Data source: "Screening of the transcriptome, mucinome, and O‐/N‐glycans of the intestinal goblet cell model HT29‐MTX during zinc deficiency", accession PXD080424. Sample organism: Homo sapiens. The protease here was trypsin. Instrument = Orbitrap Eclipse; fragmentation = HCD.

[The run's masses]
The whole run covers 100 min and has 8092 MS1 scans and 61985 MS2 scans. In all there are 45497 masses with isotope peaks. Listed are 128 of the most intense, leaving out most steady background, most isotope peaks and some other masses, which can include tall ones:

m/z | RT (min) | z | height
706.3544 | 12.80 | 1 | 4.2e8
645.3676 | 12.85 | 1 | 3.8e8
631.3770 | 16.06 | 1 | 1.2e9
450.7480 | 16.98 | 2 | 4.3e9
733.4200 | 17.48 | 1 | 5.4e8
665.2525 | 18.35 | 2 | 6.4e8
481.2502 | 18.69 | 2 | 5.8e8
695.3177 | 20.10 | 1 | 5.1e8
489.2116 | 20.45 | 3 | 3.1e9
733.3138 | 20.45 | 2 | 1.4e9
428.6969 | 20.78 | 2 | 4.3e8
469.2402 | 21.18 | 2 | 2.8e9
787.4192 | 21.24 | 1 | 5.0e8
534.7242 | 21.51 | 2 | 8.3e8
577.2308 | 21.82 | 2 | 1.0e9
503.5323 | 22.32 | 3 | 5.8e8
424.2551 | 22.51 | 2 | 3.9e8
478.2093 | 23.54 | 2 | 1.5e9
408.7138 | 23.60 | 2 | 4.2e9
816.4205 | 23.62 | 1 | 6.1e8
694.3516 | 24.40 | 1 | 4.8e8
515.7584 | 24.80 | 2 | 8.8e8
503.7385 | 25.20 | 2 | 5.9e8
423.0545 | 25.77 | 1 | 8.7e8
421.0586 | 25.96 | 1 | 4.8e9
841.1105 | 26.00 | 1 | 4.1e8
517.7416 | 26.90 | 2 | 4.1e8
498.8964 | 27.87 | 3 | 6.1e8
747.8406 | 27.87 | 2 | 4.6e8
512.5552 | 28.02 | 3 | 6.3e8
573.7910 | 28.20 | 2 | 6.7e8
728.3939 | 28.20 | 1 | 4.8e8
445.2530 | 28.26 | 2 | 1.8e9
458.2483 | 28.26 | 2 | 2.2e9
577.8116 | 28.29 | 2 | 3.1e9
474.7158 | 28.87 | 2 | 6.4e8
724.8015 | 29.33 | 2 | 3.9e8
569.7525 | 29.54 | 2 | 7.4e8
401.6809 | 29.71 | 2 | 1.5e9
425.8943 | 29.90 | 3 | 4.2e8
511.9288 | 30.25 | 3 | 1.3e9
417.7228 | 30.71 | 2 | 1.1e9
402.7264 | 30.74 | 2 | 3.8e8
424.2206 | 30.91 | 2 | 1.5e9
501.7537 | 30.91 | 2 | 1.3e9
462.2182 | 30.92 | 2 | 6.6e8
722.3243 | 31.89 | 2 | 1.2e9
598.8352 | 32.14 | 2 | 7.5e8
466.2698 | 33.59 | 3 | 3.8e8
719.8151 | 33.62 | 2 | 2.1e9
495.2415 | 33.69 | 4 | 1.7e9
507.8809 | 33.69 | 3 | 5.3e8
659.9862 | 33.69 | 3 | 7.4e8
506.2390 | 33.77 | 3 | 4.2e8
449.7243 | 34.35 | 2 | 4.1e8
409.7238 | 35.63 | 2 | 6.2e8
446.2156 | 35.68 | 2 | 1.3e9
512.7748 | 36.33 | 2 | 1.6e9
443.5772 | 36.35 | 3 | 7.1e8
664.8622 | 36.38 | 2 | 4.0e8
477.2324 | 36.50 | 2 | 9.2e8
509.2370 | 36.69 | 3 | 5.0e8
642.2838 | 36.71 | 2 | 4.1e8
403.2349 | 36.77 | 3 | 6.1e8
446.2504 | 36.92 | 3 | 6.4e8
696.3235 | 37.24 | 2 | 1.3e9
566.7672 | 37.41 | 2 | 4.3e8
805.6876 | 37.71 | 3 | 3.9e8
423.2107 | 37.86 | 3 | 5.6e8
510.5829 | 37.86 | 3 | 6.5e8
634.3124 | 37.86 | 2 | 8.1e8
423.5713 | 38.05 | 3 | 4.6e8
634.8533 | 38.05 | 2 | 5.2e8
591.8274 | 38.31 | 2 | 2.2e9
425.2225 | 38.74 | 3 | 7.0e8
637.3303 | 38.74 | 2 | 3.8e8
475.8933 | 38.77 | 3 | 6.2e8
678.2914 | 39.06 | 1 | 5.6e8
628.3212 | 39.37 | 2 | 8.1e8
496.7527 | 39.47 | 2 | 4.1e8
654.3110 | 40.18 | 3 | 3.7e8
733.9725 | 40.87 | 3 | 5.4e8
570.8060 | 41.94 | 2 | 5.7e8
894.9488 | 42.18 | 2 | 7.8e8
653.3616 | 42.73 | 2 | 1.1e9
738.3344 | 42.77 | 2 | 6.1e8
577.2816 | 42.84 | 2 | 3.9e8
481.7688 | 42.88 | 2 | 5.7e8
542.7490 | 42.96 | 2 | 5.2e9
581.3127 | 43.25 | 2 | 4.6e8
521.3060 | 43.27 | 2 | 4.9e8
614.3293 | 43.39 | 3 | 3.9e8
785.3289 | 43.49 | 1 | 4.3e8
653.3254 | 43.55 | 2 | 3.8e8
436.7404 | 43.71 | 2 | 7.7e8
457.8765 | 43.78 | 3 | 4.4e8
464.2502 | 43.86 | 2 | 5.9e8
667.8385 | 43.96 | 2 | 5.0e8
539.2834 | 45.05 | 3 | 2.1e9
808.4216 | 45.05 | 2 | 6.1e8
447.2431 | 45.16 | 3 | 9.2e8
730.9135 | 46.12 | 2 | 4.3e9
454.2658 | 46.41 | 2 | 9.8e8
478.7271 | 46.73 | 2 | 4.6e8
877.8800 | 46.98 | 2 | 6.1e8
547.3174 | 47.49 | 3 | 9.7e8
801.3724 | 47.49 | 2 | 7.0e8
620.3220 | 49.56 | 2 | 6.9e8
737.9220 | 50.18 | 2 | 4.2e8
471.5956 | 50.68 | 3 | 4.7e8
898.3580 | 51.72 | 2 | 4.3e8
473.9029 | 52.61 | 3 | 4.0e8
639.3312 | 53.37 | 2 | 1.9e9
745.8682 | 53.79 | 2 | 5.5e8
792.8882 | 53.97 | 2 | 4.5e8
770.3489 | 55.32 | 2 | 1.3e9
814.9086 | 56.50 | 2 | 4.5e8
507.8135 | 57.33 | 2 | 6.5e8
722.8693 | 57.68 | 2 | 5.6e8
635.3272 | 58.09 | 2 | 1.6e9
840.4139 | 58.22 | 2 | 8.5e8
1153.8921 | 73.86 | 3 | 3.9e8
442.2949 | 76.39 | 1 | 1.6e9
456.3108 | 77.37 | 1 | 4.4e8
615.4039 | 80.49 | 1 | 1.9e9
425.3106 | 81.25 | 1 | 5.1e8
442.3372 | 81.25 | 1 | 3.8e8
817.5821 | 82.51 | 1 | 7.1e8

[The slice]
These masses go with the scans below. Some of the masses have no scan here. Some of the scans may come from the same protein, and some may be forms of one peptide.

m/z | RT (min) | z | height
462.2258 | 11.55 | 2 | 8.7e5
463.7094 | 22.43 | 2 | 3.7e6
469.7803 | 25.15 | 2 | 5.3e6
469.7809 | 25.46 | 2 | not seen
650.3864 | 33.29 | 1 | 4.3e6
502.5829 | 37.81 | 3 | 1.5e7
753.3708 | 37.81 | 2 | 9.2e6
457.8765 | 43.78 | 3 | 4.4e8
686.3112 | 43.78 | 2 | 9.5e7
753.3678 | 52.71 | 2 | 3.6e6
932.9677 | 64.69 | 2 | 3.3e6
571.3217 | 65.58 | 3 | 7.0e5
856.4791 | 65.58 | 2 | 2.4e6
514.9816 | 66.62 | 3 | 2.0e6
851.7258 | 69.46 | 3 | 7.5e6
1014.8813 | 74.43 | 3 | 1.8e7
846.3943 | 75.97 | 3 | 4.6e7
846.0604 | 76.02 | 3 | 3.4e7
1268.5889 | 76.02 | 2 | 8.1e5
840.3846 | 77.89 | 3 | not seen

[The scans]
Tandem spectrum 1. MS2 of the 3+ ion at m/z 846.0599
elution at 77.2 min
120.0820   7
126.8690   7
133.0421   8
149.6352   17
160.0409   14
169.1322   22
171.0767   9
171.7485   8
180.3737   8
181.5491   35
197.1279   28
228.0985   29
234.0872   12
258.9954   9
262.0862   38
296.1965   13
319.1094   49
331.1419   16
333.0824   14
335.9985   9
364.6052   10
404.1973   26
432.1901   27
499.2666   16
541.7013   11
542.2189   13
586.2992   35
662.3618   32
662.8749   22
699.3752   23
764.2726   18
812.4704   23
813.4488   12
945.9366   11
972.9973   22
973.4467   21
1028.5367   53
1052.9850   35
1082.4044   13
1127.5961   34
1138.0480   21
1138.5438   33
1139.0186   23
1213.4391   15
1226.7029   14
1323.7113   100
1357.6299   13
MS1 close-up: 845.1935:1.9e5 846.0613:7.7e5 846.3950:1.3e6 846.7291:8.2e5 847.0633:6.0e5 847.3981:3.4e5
Assignments:
y4	499.2666
y5	586.2992
y6	699.3752
y7	812.4704
y9	1028.5367
y10	1127.5961
y12	1323.7113
y12++	662.3618
y19++	1052.9850
y21++	1138.0480
b2	262.0862
b3	319.1094
b4	432.1901
b7	764.2726
b10	1082.4044
b11	1213.4391
a2	234.0872
a4	404.1973
internal PV-CO	169.1322
internal PV	197.1279
internal PVV	296.1965
internal C[Carbamidomethyl]GL	331.1419
immonium F	120.0820
immonium C(cam)	133.0421
y21++ M+1	1138.5438
Possible peptides:
  TC[Carbamidomethyl]GLC[Carbamidomethyl]GDFNGMPVVSELLSHNTK - 99%
From: Mucin-5AC (MUC5AC, P98088)

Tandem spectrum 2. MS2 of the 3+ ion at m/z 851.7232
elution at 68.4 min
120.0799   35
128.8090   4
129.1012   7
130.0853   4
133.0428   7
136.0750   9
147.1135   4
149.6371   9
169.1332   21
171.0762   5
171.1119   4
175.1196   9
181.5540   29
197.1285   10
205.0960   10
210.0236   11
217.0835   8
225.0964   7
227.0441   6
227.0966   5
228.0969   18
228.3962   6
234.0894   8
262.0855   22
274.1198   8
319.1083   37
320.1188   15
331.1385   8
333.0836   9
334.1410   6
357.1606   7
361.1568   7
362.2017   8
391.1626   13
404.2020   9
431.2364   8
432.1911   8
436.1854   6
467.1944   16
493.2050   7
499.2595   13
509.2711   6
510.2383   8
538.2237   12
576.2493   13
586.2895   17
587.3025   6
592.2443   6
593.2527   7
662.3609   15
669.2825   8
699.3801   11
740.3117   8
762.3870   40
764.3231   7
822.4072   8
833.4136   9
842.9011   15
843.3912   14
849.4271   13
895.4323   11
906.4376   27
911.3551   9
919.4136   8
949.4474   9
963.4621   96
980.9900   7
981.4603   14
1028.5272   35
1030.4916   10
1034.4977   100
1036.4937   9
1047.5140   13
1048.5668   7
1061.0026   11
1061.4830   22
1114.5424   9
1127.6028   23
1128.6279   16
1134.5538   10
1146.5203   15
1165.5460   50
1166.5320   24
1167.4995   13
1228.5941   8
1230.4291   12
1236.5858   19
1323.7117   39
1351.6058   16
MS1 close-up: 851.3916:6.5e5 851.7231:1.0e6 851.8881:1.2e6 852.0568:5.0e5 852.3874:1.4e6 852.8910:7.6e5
Against scan 1, this peptide measures about 16.99 Da heavier. Recurring here: that scan's b4, y4, y5, y6, y9, y10, y12 and y12++. Moved by the same mass, divided by the ion's charge: scan 1's b11 to 1230.4291, y19++ to 1061.4830, y21++ to 1146.5203.
Assignments:
y1	147.1135
y3	362.2017
y4	499.2595
y5	586.2895
y6	699.3801
y9	1028.5272
y10	1127.6028
y12	1323.7117
y12++	662.3609
y16++	895.4323
y18++	981.4603
y19++	1061.4830
y21++	1146.5203
b2	262.0855
b3	319.1083
b4	432.1911
b8	911.3551
b11	1230.4291
y1-H2O	129.1012
y1-NH3	130.0853
a2	234.0894
internal C[Carbamidomethyl]GD	333.0836
immonium F	120.0799
immonium C(cam)	133.0428
Possible peptides:
  TC[Carbamidomethyl]GLC[Carbamidomethyl]GDFN[Deamidated]GM[Oxidation]PVVSELLSHNTK - 95%
From: Mucin-5AC (MUC5AC, P98088)

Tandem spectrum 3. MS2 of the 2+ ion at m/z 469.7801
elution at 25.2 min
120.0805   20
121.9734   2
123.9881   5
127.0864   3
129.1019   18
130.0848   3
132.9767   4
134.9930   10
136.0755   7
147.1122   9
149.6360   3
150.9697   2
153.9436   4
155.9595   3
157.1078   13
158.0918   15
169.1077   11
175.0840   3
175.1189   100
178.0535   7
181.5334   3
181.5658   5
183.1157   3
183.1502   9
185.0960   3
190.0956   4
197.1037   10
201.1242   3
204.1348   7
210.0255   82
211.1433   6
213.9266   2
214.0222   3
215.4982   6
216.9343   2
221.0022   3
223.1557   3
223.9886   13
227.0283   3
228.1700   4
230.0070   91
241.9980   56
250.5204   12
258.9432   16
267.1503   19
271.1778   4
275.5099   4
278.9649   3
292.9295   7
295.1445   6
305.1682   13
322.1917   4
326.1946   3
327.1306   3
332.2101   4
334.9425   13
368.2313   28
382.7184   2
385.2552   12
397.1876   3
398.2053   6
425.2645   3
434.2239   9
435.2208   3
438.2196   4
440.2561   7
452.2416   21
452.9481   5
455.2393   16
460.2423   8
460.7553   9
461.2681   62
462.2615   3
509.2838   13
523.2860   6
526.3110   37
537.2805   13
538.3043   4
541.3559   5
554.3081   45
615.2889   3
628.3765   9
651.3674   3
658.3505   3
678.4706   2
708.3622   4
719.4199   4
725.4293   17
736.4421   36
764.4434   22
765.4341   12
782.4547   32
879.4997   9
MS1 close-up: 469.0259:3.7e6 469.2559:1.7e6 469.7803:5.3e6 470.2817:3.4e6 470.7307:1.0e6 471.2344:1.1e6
Assignments:
y1	175.1189
y3	385.2552
y5	541.3559
y5++	271.1778
y6	628.3765
y7	725.4293
y8	782.4547
b5	455.2393
b6	554.3081
b7	651.3674
b8	764.4434
b8++	382.7184
y1-H2O	157.1078
y1-NH3	158.0918
y3-NH3	368.2313
y8-NH3	765.4341
b2-NH3	197.1037
b6-NH3	537.2805
a6	526.3110
precursor-NH3++	461.2681
Possible peptides:
  RGPSGVPLR - 99%
From: Mucin-5AC (MUC5AC, P98088)

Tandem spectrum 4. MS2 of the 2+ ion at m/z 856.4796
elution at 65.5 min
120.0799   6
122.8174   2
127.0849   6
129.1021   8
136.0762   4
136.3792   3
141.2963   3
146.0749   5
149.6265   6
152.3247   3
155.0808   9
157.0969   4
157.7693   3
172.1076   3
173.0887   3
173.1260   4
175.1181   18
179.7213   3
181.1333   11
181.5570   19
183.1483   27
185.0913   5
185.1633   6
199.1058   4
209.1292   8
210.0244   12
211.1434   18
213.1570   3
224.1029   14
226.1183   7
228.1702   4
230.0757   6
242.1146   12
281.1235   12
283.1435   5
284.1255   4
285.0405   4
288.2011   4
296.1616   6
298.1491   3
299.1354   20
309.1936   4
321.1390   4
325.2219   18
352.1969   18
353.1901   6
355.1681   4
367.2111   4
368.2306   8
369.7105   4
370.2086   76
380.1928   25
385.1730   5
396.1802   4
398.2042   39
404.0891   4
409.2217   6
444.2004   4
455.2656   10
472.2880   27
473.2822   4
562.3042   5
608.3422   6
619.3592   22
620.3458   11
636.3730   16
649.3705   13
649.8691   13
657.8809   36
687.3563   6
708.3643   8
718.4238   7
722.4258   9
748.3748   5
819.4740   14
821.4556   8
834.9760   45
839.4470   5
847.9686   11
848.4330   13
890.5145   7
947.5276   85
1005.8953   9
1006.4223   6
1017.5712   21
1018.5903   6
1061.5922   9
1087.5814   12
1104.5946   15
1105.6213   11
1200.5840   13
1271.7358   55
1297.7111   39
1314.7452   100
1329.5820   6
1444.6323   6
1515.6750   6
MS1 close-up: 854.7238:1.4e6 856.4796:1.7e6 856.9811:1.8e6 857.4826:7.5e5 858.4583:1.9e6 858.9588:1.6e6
Assignments:
y1	175.1181
y2	288.2011
y4	472.2880
y5	619.3592
y6	718.4238
y7	819.4740
y8	890.5145
y9	947.5276
b2	155.0808
b3	242.1146
b4	299.1354
b5	398.2042
b7	608.3422
b9	821.4556
b13++	620.3458
y4-NH3	455.2656
b3-H2O	224.1029
b4-H2O	281.1235
b5-H2O	380.1928
a2	127.0849
a5	370.2086
immonium F	120.0799
Possible peptides:
  GPSGVPLRGATVFPSLR at M+1 - 90%
From: Mucin-5AC (MUC5AC, P98088)

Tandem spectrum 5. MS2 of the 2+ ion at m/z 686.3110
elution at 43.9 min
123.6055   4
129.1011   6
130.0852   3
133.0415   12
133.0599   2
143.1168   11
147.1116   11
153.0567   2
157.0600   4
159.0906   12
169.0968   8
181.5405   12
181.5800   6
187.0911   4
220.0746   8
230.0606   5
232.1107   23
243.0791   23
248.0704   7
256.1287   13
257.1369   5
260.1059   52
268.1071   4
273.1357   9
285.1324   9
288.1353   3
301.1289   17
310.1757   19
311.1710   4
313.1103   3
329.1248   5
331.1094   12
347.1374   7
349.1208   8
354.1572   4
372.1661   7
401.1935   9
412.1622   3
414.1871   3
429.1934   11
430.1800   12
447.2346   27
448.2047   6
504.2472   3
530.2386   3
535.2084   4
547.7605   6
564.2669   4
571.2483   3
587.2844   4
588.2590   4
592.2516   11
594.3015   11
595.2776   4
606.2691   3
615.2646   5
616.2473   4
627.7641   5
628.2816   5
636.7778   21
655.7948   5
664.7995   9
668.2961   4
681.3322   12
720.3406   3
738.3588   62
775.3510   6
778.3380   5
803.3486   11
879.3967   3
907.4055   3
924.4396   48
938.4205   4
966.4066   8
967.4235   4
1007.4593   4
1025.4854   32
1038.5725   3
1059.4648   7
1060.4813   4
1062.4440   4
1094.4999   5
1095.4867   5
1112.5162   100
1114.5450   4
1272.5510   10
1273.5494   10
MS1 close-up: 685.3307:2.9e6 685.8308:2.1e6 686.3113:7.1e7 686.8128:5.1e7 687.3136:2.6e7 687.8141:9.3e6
Assignments:
y1	147.1116
y2	310.1757
y3	447.2346
y4	594.3015
y5	681.3322
y6	738.3588
y7	924.4396
y8	1025.4854
y9	1112.5162
y10	1272.5510
y10++	636.7778
b2	260.1059
b3	347.1374
b9	1062.4440
y1-H2O	129.1011
y1-NH3	130.0852
y6-H2O	720.3406
y7-NH3	907.4055
y8-H2O	1007.4593
y8-H2O++	504.2472
y9-H2O	1094.4999
y9-NH3	1095.4867
y9-H2O++	547.7605
y10-H2O++	627.7641
b3-H2O	329.1248
b4-H2O	430.1800
b5-H2O	616.2473
a2	232.1107
internal C[Carbamidomethyl]S-CO	220.0746
internal C[Carbamidomethyl]S-H2O	230.0606
internal C[Carbamidomethyl]S	248.0704
internal FH-CO	257.1369
internal HY-CO	273.1357
internal FH	285.1324
internal TW	288.1353
internal HY	301.1289
internal SFH-H2O	354.1572
internal SFH	372.1661
immonium C(cam)	133.0415
immonium W	159.0906
y10 M+1	1273.5494
Possible peptides:
  VC[Carbamidomethyl]STWGSFHYK - 99%
From: Mucin-5AC (MUC5AC, P98088)

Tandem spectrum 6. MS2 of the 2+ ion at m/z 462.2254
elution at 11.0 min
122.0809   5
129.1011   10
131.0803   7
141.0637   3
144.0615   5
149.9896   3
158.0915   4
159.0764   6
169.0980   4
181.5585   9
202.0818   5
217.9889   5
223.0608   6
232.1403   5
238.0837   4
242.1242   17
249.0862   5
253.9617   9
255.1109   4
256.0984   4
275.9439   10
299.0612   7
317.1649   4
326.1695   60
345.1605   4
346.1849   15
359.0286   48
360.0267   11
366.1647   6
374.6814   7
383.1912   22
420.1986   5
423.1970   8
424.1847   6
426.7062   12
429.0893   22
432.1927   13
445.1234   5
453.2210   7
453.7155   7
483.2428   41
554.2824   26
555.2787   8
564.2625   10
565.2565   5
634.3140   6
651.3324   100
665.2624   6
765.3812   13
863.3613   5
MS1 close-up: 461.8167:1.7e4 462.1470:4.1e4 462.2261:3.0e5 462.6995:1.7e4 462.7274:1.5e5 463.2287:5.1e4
Assignments:
y2	232.1403
y3	346.1849
y4	483.2428
y4++	242.1242
y5	554.2824
y6	651.3324
y6++	326.1695
y7	765.3812
y7++	383.1912
y8++	426.7062
b2	159.0764
y1-NH3	158.0915
y7-NH3++	374.6814
b2-H2O	141.0637
b3-H2O	255.1109
b5-H2O	423.1970
b5-NH3	424.1847
b8-H2O++	366.1647
a2	131.0803
precursor-H2O++	453.2210
precursor-NH3++	453.7155
internal PA	169.0980
internal SN	202.0818
internal NPAH	420.1986
Possible peptides:
  ASNPAHNGR - 99%
From: Mucin-5AC (MUC5AC, P98088)

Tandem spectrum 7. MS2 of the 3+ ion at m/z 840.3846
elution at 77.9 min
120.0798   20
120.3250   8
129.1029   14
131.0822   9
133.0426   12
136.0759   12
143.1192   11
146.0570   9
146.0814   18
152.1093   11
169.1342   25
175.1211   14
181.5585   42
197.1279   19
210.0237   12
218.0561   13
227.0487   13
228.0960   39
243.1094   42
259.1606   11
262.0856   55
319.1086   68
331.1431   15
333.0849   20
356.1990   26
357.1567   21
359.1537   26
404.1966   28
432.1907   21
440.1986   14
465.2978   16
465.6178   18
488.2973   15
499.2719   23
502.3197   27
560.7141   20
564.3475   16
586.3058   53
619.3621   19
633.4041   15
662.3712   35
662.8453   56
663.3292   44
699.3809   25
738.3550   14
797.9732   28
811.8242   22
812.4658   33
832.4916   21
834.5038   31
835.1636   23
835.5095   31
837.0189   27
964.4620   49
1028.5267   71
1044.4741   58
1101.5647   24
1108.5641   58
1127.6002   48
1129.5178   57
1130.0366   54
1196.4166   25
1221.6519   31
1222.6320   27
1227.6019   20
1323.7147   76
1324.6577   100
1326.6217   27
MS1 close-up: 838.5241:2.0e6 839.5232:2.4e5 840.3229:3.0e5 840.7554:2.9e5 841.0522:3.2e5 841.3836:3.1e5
Relative to scan 1, this peptide measures about 17.03 Da lighter. Recurring here: that scan's y4, y5, y6, y7, y9, y10, y12 and y12++. Shifted by that mass, divided by the ion's charge: scan 1's b11 to 1196.4166, y19++ to 1044.4741, y21++ to 1129.5178.
Assignments:
y4	499.2719
y5	586.3058
y6	699.3809
y7	812.4658
y9	1028.5267
y10	1127.6002
y12	1323.7147
y12++	662.3712
y18++	964.4620
y19++	1044.4741
y21++	1129.5178
b2	262.0856
b3	319.1086
b4	432.1907
b11	1196.4166
y1-H2O	129.1029
a4	404.1966
internal C[Carbamidomethyl]GL	331.1431
internal C[Carbamidomethyl]GD	333.0849
immonium F	120.0798
immonium C(cam)	133.0426
Possible peptides:
  TC[Carbamidomethyl]GLC[Carbamidomethyl]GDFN[Ammonia-loss]GMPVVSELLSHNTK - 70%
From: Mucin-5AC (MUC5AC, P98088), if the peptide is right

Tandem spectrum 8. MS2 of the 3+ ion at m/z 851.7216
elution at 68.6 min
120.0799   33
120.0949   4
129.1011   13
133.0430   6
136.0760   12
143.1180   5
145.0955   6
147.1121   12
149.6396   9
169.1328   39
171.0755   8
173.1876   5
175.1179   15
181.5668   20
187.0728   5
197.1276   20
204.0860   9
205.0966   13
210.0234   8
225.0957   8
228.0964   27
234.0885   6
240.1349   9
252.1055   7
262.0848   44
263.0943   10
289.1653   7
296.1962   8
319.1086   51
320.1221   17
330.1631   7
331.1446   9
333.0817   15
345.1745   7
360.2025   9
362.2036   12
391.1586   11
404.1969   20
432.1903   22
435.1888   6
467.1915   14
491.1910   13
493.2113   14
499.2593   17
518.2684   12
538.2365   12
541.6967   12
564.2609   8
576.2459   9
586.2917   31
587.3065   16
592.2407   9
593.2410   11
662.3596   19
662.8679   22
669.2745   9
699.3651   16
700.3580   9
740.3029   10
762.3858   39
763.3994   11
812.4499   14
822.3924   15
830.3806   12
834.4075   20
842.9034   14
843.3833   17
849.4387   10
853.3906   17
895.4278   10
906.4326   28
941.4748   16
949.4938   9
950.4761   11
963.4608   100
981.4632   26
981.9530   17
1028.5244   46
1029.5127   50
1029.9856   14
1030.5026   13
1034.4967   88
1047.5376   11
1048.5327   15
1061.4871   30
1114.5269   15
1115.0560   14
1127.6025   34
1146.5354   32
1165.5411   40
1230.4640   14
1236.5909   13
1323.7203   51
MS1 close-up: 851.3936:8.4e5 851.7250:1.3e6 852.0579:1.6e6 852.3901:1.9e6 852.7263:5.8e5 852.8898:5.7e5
The same precursor as scan 2 and at about the same time. The peaks in common include scan 2's y9, y10, y12, y12++, y16++, y18++, y19++ and y21++.
Assignments:
y1	147.1121
y3	362.2036
y4	499.2593
y5	586.2917
y6	699.3651
y7	812.4499
y9	1028.5244
y10	1127.6025
y12	1323.7203
y12++	662.3596
y16++	895.4278
y18++	981.4632
y19++	1061.4871
y21++	1146.5354
b2	262.0848
b3	319.1086
b4	432.1903
y1-H2O	129.1011
y3-NH3	345.1745
y21-CH4SO++	1114.5269
a2	234.0885
a4	404.1969
precursor-CH4SO+++	830.3806
internal PVV	296.1962
internal GDF	320.1221
internal SEL	330.1631
internal C[Carbamidomethyl]GL	331.1446
immonium F	120.0799
immonium C(cam)	133.0430
Possible peptides:
  TC[Carbamidomethyl]GLC[Carbamidomethyl]GDFN[Deamidated]GM[Oxidation]PVVSELLSHNTK - 95%
From: Mucin-5AC (MUC5AC, P98088)

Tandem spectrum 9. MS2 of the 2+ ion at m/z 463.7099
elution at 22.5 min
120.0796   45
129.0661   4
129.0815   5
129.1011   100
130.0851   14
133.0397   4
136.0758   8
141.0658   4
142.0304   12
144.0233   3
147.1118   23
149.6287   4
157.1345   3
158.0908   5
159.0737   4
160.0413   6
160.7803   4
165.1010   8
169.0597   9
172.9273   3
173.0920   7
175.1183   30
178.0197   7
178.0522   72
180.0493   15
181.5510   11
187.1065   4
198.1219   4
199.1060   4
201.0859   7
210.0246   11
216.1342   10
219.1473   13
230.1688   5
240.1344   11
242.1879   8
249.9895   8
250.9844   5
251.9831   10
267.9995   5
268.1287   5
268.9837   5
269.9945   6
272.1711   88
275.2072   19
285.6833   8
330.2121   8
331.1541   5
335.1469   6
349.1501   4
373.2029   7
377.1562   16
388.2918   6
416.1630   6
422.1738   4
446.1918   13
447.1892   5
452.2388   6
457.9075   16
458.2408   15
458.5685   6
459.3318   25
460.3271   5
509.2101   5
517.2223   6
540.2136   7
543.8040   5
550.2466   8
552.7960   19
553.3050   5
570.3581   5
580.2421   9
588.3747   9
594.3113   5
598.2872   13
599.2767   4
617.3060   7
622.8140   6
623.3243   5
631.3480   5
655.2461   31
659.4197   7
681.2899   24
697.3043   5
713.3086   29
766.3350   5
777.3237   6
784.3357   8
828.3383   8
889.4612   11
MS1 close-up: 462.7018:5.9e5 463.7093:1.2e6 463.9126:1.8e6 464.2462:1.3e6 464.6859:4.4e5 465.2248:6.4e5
Assignments: -
Possible peptides: unidentified

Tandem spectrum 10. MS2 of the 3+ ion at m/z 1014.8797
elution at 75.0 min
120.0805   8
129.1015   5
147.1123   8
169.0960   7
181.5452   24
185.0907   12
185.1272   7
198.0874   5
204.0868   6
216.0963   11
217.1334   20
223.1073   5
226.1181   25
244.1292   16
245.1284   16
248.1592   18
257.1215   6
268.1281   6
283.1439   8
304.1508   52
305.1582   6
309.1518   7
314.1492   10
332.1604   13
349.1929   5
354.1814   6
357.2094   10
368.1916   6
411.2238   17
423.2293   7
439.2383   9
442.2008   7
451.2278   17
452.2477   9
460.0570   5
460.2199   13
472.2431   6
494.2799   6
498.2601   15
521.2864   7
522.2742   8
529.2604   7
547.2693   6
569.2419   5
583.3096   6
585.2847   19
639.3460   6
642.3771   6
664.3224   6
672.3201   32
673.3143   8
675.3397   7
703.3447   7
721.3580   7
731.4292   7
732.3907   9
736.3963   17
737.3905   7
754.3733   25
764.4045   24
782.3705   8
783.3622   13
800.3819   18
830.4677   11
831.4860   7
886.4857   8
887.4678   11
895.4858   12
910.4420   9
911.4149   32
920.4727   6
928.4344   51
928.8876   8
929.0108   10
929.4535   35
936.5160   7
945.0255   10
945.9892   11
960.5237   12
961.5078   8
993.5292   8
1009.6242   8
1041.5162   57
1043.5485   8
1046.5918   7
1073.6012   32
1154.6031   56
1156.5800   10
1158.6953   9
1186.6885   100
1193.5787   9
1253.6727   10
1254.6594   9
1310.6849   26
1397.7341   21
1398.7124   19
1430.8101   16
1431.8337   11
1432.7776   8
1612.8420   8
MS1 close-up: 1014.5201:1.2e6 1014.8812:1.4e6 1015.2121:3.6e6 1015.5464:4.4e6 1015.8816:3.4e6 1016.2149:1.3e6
Assignments:
y1	147.1123
y2	248.1592
y3	411.2238
y4	498.2601
y5	585.2847
y6	672.3201
y7	800.3819
y8	928.4344
y9	1041.5162
y10	1154.6031
y11	1253.6727
y12	1310.6849
y13	1397.7341
y15	1612.8420
b3	244.1292
b4	357.2094
b8	764.4045
b10	960.5237
b11	1073.6012
b12	1186.6885
b13++	642.3771
b14	1430.8101
b18++	895.4858
b19++	945.0255
y1-H2O	129.1015
y7-H2O	782.3705
y7-NH3	783.3622
y8-H2O	910.4420
y8-NH3	911.4149
y17-NH3++	920.4727
b3-H2O	226.1181
b18-H2O++	886.4857
b19-NH3++	936.5160
a12	1158.6953
internal SQ-H2O	198.0874
internal SQ	216.0963
internal PF-CO	217.1334
internal PF	245.1284
internal PFS-H2O	314.1492
internal PFS	332.1604
internal PFSQ	460.2199
immonium F	120.0805
Possible peptides:
  GSVLVNGHPVLLPFSQSGVLIQQSSSYTK - 99%
From: Mucin-5AC (MUC5AC, P98088)

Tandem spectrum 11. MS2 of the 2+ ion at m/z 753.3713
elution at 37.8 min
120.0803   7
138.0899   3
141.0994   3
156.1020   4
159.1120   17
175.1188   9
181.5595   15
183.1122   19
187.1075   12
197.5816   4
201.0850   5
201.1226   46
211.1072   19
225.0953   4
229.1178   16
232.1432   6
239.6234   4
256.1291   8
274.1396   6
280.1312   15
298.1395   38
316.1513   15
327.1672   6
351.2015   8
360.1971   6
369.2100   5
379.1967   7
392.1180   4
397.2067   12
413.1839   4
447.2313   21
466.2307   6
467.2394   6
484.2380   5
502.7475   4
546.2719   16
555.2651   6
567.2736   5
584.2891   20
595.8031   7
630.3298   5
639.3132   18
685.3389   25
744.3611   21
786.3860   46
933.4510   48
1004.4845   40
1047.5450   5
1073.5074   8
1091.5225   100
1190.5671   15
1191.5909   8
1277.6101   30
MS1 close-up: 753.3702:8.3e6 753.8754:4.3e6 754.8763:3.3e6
Assignments:
y1	175.1188
y2	232.1432
y3	360.1971
y4	447.2313
y5	584.2891
y6	685.3389
y7	786.3860
y8	933.4510
y9	1004.4845
y9++	502.7475
y10	1091.5225
y10++	546.2719
y11++	595.8031
y12	1277.6101
y12++	639.3132
b2	229.1178
b3	316.1513
y10-H2O	1073.5074
b2-H2O	211.1072
b3-H2O	298.1395
b4-H2O	397.2067
b5-H2O	484.2380
a2	201.1226
precursor-H2O++	744.3611
internal VS-CO	159.1120
internal VS	187.1075
internal SVS-H2O	256.1291
internal SVS	274.1396
immonium F	120.0803
Possible peptides:
  EVSVSAFTTHSQGR - 99%
From: Tsukushi (TSKU, Q8WUA8)

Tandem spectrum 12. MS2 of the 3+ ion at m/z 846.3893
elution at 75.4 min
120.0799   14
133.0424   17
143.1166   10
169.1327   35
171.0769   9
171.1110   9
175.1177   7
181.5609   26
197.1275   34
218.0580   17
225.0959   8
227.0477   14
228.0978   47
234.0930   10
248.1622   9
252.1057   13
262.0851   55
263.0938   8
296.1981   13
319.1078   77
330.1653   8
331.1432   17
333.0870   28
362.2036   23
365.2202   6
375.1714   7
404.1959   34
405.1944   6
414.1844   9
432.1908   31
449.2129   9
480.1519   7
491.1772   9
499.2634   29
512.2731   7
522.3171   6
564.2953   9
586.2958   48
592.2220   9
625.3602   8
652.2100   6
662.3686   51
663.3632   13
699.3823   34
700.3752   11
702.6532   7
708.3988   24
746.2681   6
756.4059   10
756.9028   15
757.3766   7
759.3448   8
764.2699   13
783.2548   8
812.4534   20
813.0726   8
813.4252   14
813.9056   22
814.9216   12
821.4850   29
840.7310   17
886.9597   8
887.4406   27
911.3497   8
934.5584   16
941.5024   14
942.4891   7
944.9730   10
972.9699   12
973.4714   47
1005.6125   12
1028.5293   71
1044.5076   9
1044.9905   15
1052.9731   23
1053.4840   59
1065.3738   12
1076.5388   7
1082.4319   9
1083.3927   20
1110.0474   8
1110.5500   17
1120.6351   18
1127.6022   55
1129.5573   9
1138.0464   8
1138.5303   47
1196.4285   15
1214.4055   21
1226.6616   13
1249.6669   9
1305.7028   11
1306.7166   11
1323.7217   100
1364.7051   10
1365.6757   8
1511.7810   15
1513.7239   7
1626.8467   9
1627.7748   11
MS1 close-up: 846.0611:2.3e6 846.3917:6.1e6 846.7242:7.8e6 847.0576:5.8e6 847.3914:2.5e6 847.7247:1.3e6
Relative to scan 1, the neutral mass is about 0.99 Da heavier. Shared peaks include scan 1's y4, y5, y6, y7, y9, y10, y12 and y12++. Moved by the same mass, divided by the ion's charge: scan 1's b10 to 1083.3927, b11 to 1214.4055, y19++ to 1053.4840, y21++ to 1138.5303.
Assignments:
y2	248.1622
y3	362.2036
y4	499.2634
y5	586.2958
y6	699.3823
y7	812.4534
y8	941.5024
y9	1028.5293
y10	1127.6022
y10++	564.2953
y11	1226.6616
y12	1323.7217
y12++	662.3686
y14	1511.7810
y14++	756.4059
y15	1626.8467
y15++	813.9056
y16++	887.4406
y17++	944.9730
y18++	973.4714
y19++	1053.4840
y20++	1110.0474
y21++	1138.5303
b2	262.0851
b3	319.1078
b4	432.1908
b5	592.2220
b7	764.2699
b8	911.3497
b10	1083.3927
b11	1214.4055
y12-H2O	1305.7028
y12-NH3	1306.7166
y19-NH3++	1044.9905
b4-H2O	414.1844
b7-H2O	746.2681
b10-H2O	1065.3738
b11-H2O	1196.4285
a2	234.0930
a4	404.1959
internal GL-CO	143.1166
internal PV-CO	169.1327
internal GL	171.1110
internal PV	197.1275
internal C[Carbamidomethyl]G	218.0580
internal SH	225.0959
internal PVV	296.1981
internal SEL	330.1653
internal C[Carbamidomethyl]GL	331.1432
internal C[Carbamidomethyl]GD	333.0870
internal C[Carbamidomethyl]GDF	480.1519
internal C[Carbamidomethyl]GLC[Carbamidomethyl]	491.1772
internal PVVSE	512.2731
immonium F	120.0799
immonium C(cam)	133.0424
y14++ M+1	756.9028
y20++ M+1	1110.5500
Possible peptides:
  TC[Carbamidomethyl]GLC[Carbamidomethyl]GDFN[Deamidated]GMPVVSELLSHNTK - 98%
From: Mucin-5AC (MUC5AC, P98088)

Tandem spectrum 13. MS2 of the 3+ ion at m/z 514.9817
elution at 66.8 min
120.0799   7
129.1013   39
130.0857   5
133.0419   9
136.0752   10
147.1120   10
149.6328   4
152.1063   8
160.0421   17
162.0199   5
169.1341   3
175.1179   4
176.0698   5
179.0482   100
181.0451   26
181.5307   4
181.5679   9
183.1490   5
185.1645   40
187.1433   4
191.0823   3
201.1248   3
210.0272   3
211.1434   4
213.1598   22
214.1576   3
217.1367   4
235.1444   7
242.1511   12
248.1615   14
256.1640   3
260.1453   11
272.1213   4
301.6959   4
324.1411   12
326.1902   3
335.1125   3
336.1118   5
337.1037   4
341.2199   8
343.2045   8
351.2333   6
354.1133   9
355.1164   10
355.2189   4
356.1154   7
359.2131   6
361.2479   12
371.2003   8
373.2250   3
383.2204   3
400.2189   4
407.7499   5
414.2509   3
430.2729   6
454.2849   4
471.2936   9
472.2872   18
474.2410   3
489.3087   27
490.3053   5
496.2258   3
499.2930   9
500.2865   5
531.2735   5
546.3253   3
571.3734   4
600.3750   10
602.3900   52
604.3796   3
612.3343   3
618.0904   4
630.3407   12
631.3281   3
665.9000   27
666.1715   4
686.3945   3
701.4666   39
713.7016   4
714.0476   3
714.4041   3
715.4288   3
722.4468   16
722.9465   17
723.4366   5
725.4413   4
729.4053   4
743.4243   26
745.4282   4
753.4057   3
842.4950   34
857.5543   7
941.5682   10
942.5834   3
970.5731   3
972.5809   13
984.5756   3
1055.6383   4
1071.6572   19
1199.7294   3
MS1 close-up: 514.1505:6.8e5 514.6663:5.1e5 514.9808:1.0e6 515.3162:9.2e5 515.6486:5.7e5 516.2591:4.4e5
Assignments:
y1	147.1120
y2	248.1615
y3	361.2479
y4	489.3087
y5	602.3900
y5++	301.6959
y6	701.4666
y6++	351.2333
y8	857.5543
y9	972.5809
y10	1071.6572
y11	1199.7294
y11++	600.3750
y12++	665.9000
y13++	722.4468
b2	213.1598
b4	472.2872
b5	571.3734
b6	686.3945
b7	743.4243
b8	842.4950
b9	941.5682
y1-NH3	130.0857
y4-H2O	471.2936
b3-H2O	326.1902
b4-H2O	454.2849
a2	185.1645
internal IQ-CO	214.1576
internal IQ	242.1511
internal MK	260.1453
internal VIQ	341.2199
internal MKV	359.2131
internal MKVD	474.2410
y13++ M+1	722.9465
Possible peptides:
  VLMKVDGVVIQLTK - 99%
From: Mucin-5AC (MUC5AC, P98088)

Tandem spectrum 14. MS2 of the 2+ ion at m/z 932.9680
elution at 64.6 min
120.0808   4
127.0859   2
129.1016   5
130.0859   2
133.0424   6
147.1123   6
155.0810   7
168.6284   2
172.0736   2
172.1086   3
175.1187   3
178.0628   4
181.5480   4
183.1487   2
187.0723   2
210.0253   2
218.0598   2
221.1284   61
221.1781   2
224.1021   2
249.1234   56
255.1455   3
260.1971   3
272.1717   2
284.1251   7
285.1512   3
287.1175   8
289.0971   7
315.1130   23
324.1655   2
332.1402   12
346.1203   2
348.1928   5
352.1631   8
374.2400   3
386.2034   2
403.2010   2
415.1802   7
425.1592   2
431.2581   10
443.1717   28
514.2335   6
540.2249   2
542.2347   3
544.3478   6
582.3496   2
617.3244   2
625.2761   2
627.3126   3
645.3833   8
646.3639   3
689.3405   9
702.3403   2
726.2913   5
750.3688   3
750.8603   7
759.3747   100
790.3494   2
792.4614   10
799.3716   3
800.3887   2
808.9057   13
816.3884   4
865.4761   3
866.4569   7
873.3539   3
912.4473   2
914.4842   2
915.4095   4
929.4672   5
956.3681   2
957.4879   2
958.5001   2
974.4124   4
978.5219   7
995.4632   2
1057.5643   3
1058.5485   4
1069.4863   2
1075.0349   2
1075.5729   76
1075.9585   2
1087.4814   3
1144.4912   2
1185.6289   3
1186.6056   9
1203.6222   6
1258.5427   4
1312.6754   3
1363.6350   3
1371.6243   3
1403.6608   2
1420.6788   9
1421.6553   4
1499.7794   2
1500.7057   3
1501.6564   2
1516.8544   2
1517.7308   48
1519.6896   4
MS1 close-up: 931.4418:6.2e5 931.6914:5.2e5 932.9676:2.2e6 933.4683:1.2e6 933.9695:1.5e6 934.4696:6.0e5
Assignments:
y1	147.1123
y2	260.1971
y3	374.2400
y4	431.2581
y5	544.3478
y6	645.3833
y7	792.4614
y9	978.5219
y10	1075.5729
y11	1203.6222
y13	1420.6788
y14	1517.7308
y14++	759.3747
y15++	808.9057
b2	249.1234
b3	348.1928
b7	790.3494
y1-H2O	129.1016
y1-NH3	130.0859
y10-H2O	1057.5643
y10-NH3	1058.5485
y11-H2O	1185.6289
y11-NH3	1186.6056
y13-NH3	1403.6608
y13-NH3++	702.3403
y14-NH3	1500.7057
y14-H2O++	750.3688
y14-NH3++	750.8603
y15-NH3++	800.3887
a2	221.1284
internal PG-CO	127.0859
internal PG	155.0810
internal GE	187.0723
internal GC[Carbamidomethyl]	218.0598
internal PGE	284.1251
internal C[Carbamidomethyl]Q	289.0971
internal PGC[Carbamidomethyl]	315.1130
internal TLGN	386.2034
internal PGC[Carbamidomethyl]Q	443.1717
internal PGC[Carbamidomethyl]QP	540.2249
immonium F	120.0808
immonium C(cam)	133.0424
Possible peptides:
  TFVPGC[Carbamidomethyl]QPGEFTLGNIK - 99%
From: Neutrophil gelatinase-associated lipocalin (LCN2, P80188)

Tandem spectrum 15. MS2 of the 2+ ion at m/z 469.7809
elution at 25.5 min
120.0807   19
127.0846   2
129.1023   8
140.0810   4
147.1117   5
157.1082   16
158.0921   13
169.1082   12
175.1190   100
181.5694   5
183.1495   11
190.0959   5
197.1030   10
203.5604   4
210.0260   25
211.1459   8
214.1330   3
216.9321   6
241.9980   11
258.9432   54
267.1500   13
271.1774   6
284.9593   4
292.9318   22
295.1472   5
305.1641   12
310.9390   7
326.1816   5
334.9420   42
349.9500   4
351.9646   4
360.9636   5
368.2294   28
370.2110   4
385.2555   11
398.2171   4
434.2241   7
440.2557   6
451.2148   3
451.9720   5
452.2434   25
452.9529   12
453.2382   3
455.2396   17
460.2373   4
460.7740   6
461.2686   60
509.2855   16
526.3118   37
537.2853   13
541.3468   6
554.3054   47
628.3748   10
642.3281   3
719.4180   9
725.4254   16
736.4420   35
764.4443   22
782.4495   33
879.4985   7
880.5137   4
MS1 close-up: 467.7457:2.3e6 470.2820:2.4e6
The same precursor as scan 3 and at about the same time. Recurring here: that scan's b8, y1, y3, y5, y5++, y6, y7 and y8.
Assignments:
y1	175.1190
y3	385.2555
y5	541.3468
y5++	271.1774
y6	628.3748
y7	725.4254
y8	782.4495
b2	214.1330
b4	398.2171
b5	455.2396
b6	554.3054
b7++	326.1816
b8	764.4443
y1-H2O	157.1082
y1-NH3	158.0921
y3-NH3	368.2294
b2-NH3	197.1030
b6-NH3	537.2853
a6	526.3118
precursor-H2O++	460.7740
precursor-NH3++	461.2686
internal PL-CO	183.1495
internal PL	211.1459
Possible peptides:
  RGPSGVPLR - 99%
From: Mucin-5AC (MUC5AC, P98088)

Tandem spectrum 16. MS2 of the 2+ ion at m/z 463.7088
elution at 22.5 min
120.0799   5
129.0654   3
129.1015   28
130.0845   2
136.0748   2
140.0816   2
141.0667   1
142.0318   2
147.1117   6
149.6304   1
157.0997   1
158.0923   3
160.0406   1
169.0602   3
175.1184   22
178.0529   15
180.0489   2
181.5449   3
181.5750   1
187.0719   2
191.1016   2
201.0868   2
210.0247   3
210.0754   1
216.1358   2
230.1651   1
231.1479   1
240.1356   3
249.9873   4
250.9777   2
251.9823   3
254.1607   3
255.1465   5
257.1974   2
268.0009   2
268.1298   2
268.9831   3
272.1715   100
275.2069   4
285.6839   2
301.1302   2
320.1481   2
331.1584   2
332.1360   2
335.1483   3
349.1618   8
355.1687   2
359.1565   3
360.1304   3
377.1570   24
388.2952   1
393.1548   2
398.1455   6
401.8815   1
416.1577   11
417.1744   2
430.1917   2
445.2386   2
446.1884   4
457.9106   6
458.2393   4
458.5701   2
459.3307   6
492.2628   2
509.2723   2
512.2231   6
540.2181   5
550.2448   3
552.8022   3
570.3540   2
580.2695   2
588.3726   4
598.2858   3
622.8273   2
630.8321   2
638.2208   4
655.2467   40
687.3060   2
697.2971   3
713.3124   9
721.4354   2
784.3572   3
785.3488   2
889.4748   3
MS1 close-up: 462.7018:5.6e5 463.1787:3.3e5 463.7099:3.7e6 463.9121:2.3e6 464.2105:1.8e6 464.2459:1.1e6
Assignments:
y1	175.1184
y2	272.1715
b3	377.1570
b4	540.2181
b5	655.2467
y1-NH3	158.0923
y2-H2O	254.1607
y2-NH3	255.1465
b3-NH3	360.1304
b5-NH3	638.2208
a3	349.1618
a4	512.2231
internal HY	301.1302
internal HYD	416.1577
immonium Y	136.0748
Possible peptides:
  QQ[Ammonia-loss]HYDPR - 25%
  Q[Ammonia-loss]QHYDPR - 10%
The fragments leave the site open.
From: Collagen alpha-1(X) chain (COL10A1, Q03692), if the peptide is right

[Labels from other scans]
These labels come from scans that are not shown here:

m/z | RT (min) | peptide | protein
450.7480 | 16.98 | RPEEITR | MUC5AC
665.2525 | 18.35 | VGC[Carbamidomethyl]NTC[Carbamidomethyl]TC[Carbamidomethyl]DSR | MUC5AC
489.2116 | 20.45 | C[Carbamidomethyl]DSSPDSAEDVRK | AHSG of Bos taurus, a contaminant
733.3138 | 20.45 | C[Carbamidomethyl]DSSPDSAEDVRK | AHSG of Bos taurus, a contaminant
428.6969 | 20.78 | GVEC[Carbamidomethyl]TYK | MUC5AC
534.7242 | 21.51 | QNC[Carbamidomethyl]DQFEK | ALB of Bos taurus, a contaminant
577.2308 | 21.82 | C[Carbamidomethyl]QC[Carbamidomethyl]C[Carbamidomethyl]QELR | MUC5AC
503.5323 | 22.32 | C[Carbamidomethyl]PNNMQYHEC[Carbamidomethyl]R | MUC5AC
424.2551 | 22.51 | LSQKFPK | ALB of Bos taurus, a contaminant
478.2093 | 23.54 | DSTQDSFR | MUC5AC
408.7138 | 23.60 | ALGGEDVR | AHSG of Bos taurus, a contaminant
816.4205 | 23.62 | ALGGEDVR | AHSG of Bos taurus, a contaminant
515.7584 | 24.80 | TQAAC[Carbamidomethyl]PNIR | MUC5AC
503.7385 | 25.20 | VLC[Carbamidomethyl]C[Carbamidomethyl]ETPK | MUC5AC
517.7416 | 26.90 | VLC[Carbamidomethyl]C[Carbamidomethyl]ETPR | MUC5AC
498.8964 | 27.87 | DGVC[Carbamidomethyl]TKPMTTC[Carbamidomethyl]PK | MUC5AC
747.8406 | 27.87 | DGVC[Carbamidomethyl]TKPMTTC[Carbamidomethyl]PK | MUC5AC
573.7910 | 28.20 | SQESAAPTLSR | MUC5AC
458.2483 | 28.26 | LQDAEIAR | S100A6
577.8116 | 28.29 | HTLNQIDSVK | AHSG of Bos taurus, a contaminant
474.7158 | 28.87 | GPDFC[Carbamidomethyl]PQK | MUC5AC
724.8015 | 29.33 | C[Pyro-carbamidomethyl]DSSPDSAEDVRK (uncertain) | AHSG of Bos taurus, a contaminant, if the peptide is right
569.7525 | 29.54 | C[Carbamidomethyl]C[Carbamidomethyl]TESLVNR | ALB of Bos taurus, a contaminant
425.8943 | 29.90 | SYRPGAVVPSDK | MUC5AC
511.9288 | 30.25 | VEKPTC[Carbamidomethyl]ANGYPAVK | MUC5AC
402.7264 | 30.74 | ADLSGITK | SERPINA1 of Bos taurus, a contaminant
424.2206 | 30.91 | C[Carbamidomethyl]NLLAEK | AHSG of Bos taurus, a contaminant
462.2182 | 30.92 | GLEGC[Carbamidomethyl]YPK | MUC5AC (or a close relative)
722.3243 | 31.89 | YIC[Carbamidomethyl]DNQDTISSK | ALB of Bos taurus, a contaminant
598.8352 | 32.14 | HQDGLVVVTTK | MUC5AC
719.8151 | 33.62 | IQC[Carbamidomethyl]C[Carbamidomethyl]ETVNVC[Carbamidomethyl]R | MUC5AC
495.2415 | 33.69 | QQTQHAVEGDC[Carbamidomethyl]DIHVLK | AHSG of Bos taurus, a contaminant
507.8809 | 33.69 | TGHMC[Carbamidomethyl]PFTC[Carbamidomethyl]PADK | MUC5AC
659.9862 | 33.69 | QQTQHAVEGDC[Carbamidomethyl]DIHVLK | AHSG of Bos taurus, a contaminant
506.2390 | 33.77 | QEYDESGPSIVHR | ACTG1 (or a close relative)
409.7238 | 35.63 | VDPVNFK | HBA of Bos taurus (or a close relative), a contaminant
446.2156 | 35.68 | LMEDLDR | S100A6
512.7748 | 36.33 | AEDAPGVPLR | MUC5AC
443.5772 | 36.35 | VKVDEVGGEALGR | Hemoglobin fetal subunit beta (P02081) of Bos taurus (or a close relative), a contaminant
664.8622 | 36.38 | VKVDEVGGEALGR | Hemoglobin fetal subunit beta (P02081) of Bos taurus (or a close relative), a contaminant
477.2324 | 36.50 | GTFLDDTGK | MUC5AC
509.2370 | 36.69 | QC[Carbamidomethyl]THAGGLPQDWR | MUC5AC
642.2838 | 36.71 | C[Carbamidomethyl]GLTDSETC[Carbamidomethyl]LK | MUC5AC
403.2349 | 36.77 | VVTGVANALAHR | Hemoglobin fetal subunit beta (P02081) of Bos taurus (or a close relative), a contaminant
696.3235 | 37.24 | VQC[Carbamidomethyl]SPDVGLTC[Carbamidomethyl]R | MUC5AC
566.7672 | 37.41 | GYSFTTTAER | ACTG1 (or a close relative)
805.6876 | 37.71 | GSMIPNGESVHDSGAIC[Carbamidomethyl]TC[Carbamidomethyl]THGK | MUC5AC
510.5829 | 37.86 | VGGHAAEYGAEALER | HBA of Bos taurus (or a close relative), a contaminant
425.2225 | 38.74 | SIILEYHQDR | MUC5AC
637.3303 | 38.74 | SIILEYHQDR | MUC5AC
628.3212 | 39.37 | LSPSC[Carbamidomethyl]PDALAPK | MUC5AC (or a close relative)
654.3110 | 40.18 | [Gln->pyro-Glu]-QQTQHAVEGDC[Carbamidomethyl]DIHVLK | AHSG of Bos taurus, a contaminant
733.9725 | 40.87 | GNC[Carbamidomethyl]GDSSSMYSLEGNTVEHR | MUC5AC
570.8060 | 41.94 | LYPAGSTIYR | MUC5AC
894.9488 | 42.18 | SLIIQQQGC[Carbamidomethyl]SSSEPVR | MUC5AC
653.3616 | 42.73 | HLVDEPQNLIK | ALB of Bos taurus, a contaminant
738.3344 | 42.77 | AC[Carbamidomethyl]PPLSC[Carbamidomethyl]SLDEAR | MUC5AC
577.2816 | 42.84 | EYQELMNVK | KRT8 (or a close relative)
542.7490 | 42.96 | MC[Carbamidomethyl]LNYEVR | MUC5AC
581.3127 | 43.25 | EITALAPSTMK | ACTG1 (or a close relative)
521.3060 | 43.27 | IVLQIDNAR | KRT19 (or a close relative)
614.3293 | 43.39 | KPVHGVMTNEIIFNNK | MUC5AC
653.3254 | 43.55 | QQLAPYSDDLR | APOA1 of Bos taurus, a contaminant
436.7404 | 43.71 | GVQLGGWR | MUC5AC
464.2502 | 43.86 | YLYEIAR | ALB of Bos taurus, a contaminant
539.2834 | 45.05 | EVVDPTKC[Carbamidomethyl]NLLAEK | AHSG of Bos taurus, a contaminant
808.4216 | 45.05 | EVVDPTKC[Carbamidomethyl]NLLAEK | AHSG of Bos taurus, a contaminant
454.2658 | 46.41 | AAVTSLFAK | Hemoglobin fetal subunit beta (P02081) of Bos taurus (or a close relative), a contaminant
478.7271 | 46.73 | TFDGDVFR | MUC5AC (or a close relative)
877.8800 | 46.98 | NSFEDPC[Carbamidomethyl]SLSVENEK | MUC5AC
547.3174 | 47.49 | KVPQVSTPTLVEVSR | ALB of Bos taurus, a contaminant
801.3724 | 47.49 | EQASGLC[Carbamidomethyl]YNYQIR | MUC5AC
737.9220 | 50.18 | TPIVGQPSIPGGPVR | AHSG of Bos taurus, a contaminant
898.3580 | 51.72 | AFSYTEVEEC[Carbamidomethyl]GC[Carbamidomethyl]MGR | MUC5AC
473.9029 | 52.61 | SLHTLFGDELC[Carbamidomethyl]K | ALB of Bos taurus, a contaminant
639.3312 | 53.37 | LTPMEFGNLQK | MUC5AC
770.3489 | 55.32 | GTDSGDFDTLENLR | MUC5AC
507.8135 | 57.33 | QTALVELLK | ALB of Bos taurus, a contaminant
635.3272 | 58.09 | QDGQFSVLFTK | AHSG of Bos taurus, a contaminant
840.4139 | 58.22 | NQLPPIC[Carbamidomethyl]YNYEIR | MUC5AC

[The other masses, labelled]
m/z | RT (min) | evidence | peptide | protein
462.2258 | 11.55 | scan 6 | ASNPAHNGR | MUC5AC
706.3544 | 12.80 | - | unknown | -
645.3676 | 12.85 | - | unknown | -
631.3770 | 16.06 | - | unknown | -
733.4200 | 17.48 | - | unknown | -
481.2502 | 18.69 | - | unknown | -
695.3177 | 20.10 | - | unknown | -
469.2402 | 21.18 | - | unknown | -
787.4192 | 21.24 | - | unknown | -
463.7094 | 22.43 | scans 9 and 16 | QQ[Ammonia-loss]HYDPR (only a guess) | COL10A1, if the peptide is right
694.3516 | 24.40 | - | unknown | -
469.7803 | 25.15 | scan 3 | RGPSGVPLR | MUC5AC
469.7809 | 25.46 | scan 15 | RGPSGVPLR | MUC5AC
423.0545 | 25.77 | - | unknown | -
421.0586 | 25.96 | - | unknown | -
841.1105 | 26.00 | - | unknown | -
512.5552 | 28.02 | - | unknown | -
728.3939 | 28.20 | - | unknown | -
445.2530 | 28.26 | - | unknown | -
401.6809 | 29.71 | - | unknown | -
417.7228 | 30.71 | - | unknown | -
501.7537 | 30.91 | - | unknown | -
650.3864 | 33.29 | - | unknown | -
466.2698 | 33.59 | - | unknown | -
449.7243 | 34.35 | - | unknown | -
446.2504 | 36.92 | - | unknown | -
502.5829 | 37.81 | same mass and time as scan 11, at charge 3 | EVSVSAFTTHSQGR | TSKU
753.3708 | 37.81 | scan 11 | EVSVSAFTTHSQGR | TSKU
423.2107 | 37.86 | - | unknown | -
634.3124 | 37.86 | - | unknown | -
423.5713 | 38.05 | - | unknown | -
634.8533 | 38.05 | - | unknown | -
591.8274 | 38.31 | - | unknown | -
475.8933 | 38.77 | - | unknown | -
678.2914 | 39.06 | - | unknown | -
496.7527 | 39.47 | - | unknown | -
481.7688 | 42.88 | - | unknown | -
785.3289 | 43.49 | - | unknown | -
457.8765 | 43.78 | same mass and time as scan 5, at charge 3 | VC[Carbamidomethyl]STWGSFHYK | MUC5AC
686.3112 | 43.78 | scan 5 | VC[Carbamidomethyl]STWGSFHYK | MUC5AC
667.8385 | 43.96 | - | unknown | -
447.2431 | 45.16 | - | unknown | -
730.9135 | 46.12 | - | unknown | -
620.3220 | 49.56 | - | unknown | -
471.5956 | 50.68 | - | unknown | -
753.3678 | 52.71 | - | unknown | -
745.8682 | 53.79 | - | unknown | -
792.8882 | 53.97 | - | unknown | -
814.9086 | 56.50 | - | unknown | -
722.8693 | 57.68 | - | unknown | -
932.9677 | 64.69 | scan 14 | TFVPGC[Carbamidomethyl]QPGEFTLGNIK | LCN2
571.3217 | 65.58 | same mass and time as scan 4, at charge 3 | GPSGVPLRGATVFPSLR at M+1 | MUC5AC
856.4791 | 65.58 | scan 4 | GPSGVPLRGATVFPSLR at M+1 | MUC5AC
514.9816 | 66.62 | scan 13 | VLMKVDGVVIQLTK | MUC5AC
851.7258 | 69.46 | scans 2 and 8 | TC[Carbamidomethyl]GLC[Carbamidomethyl]GDFN[Deamidated]GM[Oxidation]PVVSELLSHNTK | MUC5AC
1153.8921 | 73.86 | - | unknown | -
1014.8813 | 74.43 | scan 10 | GSVLVNGHPVLLPFSQSGVLIQQSSSYTK | MUC5AC
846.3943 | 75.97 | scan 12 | TC[Carbamidomethyl]GLC[Carbamidomethyl]GDFN[Deamidated]GMPVVSELLSHNTK | MUC5AC
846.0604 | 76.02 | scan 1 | TC[Carbamidomethyl]GLC[Carbamidomethyl]GDFNGMPVVSELLSHNTK | MUC5AC
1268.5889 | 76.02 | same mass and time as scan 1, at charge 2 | TC[Carbamidomethyl]GLC[Carbamidomethyl]GDFNGMPVVSELLSHNTK | MUC5AC
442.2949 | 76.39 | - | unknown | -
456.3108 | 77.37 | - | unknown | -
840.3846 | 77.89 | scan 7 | TC[Carbamidomethyl]GLC[Carbamidomethyl]GDFN[Ammonia-loss]GMPVVSELLSHNTK (uncertain) | MUC5AC, if the peptide is right
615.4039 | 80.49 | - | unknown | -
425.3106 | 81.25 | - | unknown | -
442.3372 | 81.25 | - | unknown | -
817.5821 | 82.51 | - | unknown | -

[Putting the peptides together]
- Scans 1, 2, 3, 4, 5, 6, 8, 10, 12, 13 and 15: 7 peptides of Mucin-5AC (MUC5AC, P98088). These scans cover residues 47-64, 71-90, 136-178 and 207-229 of its 5654 residues. Scan 7 may belong here too.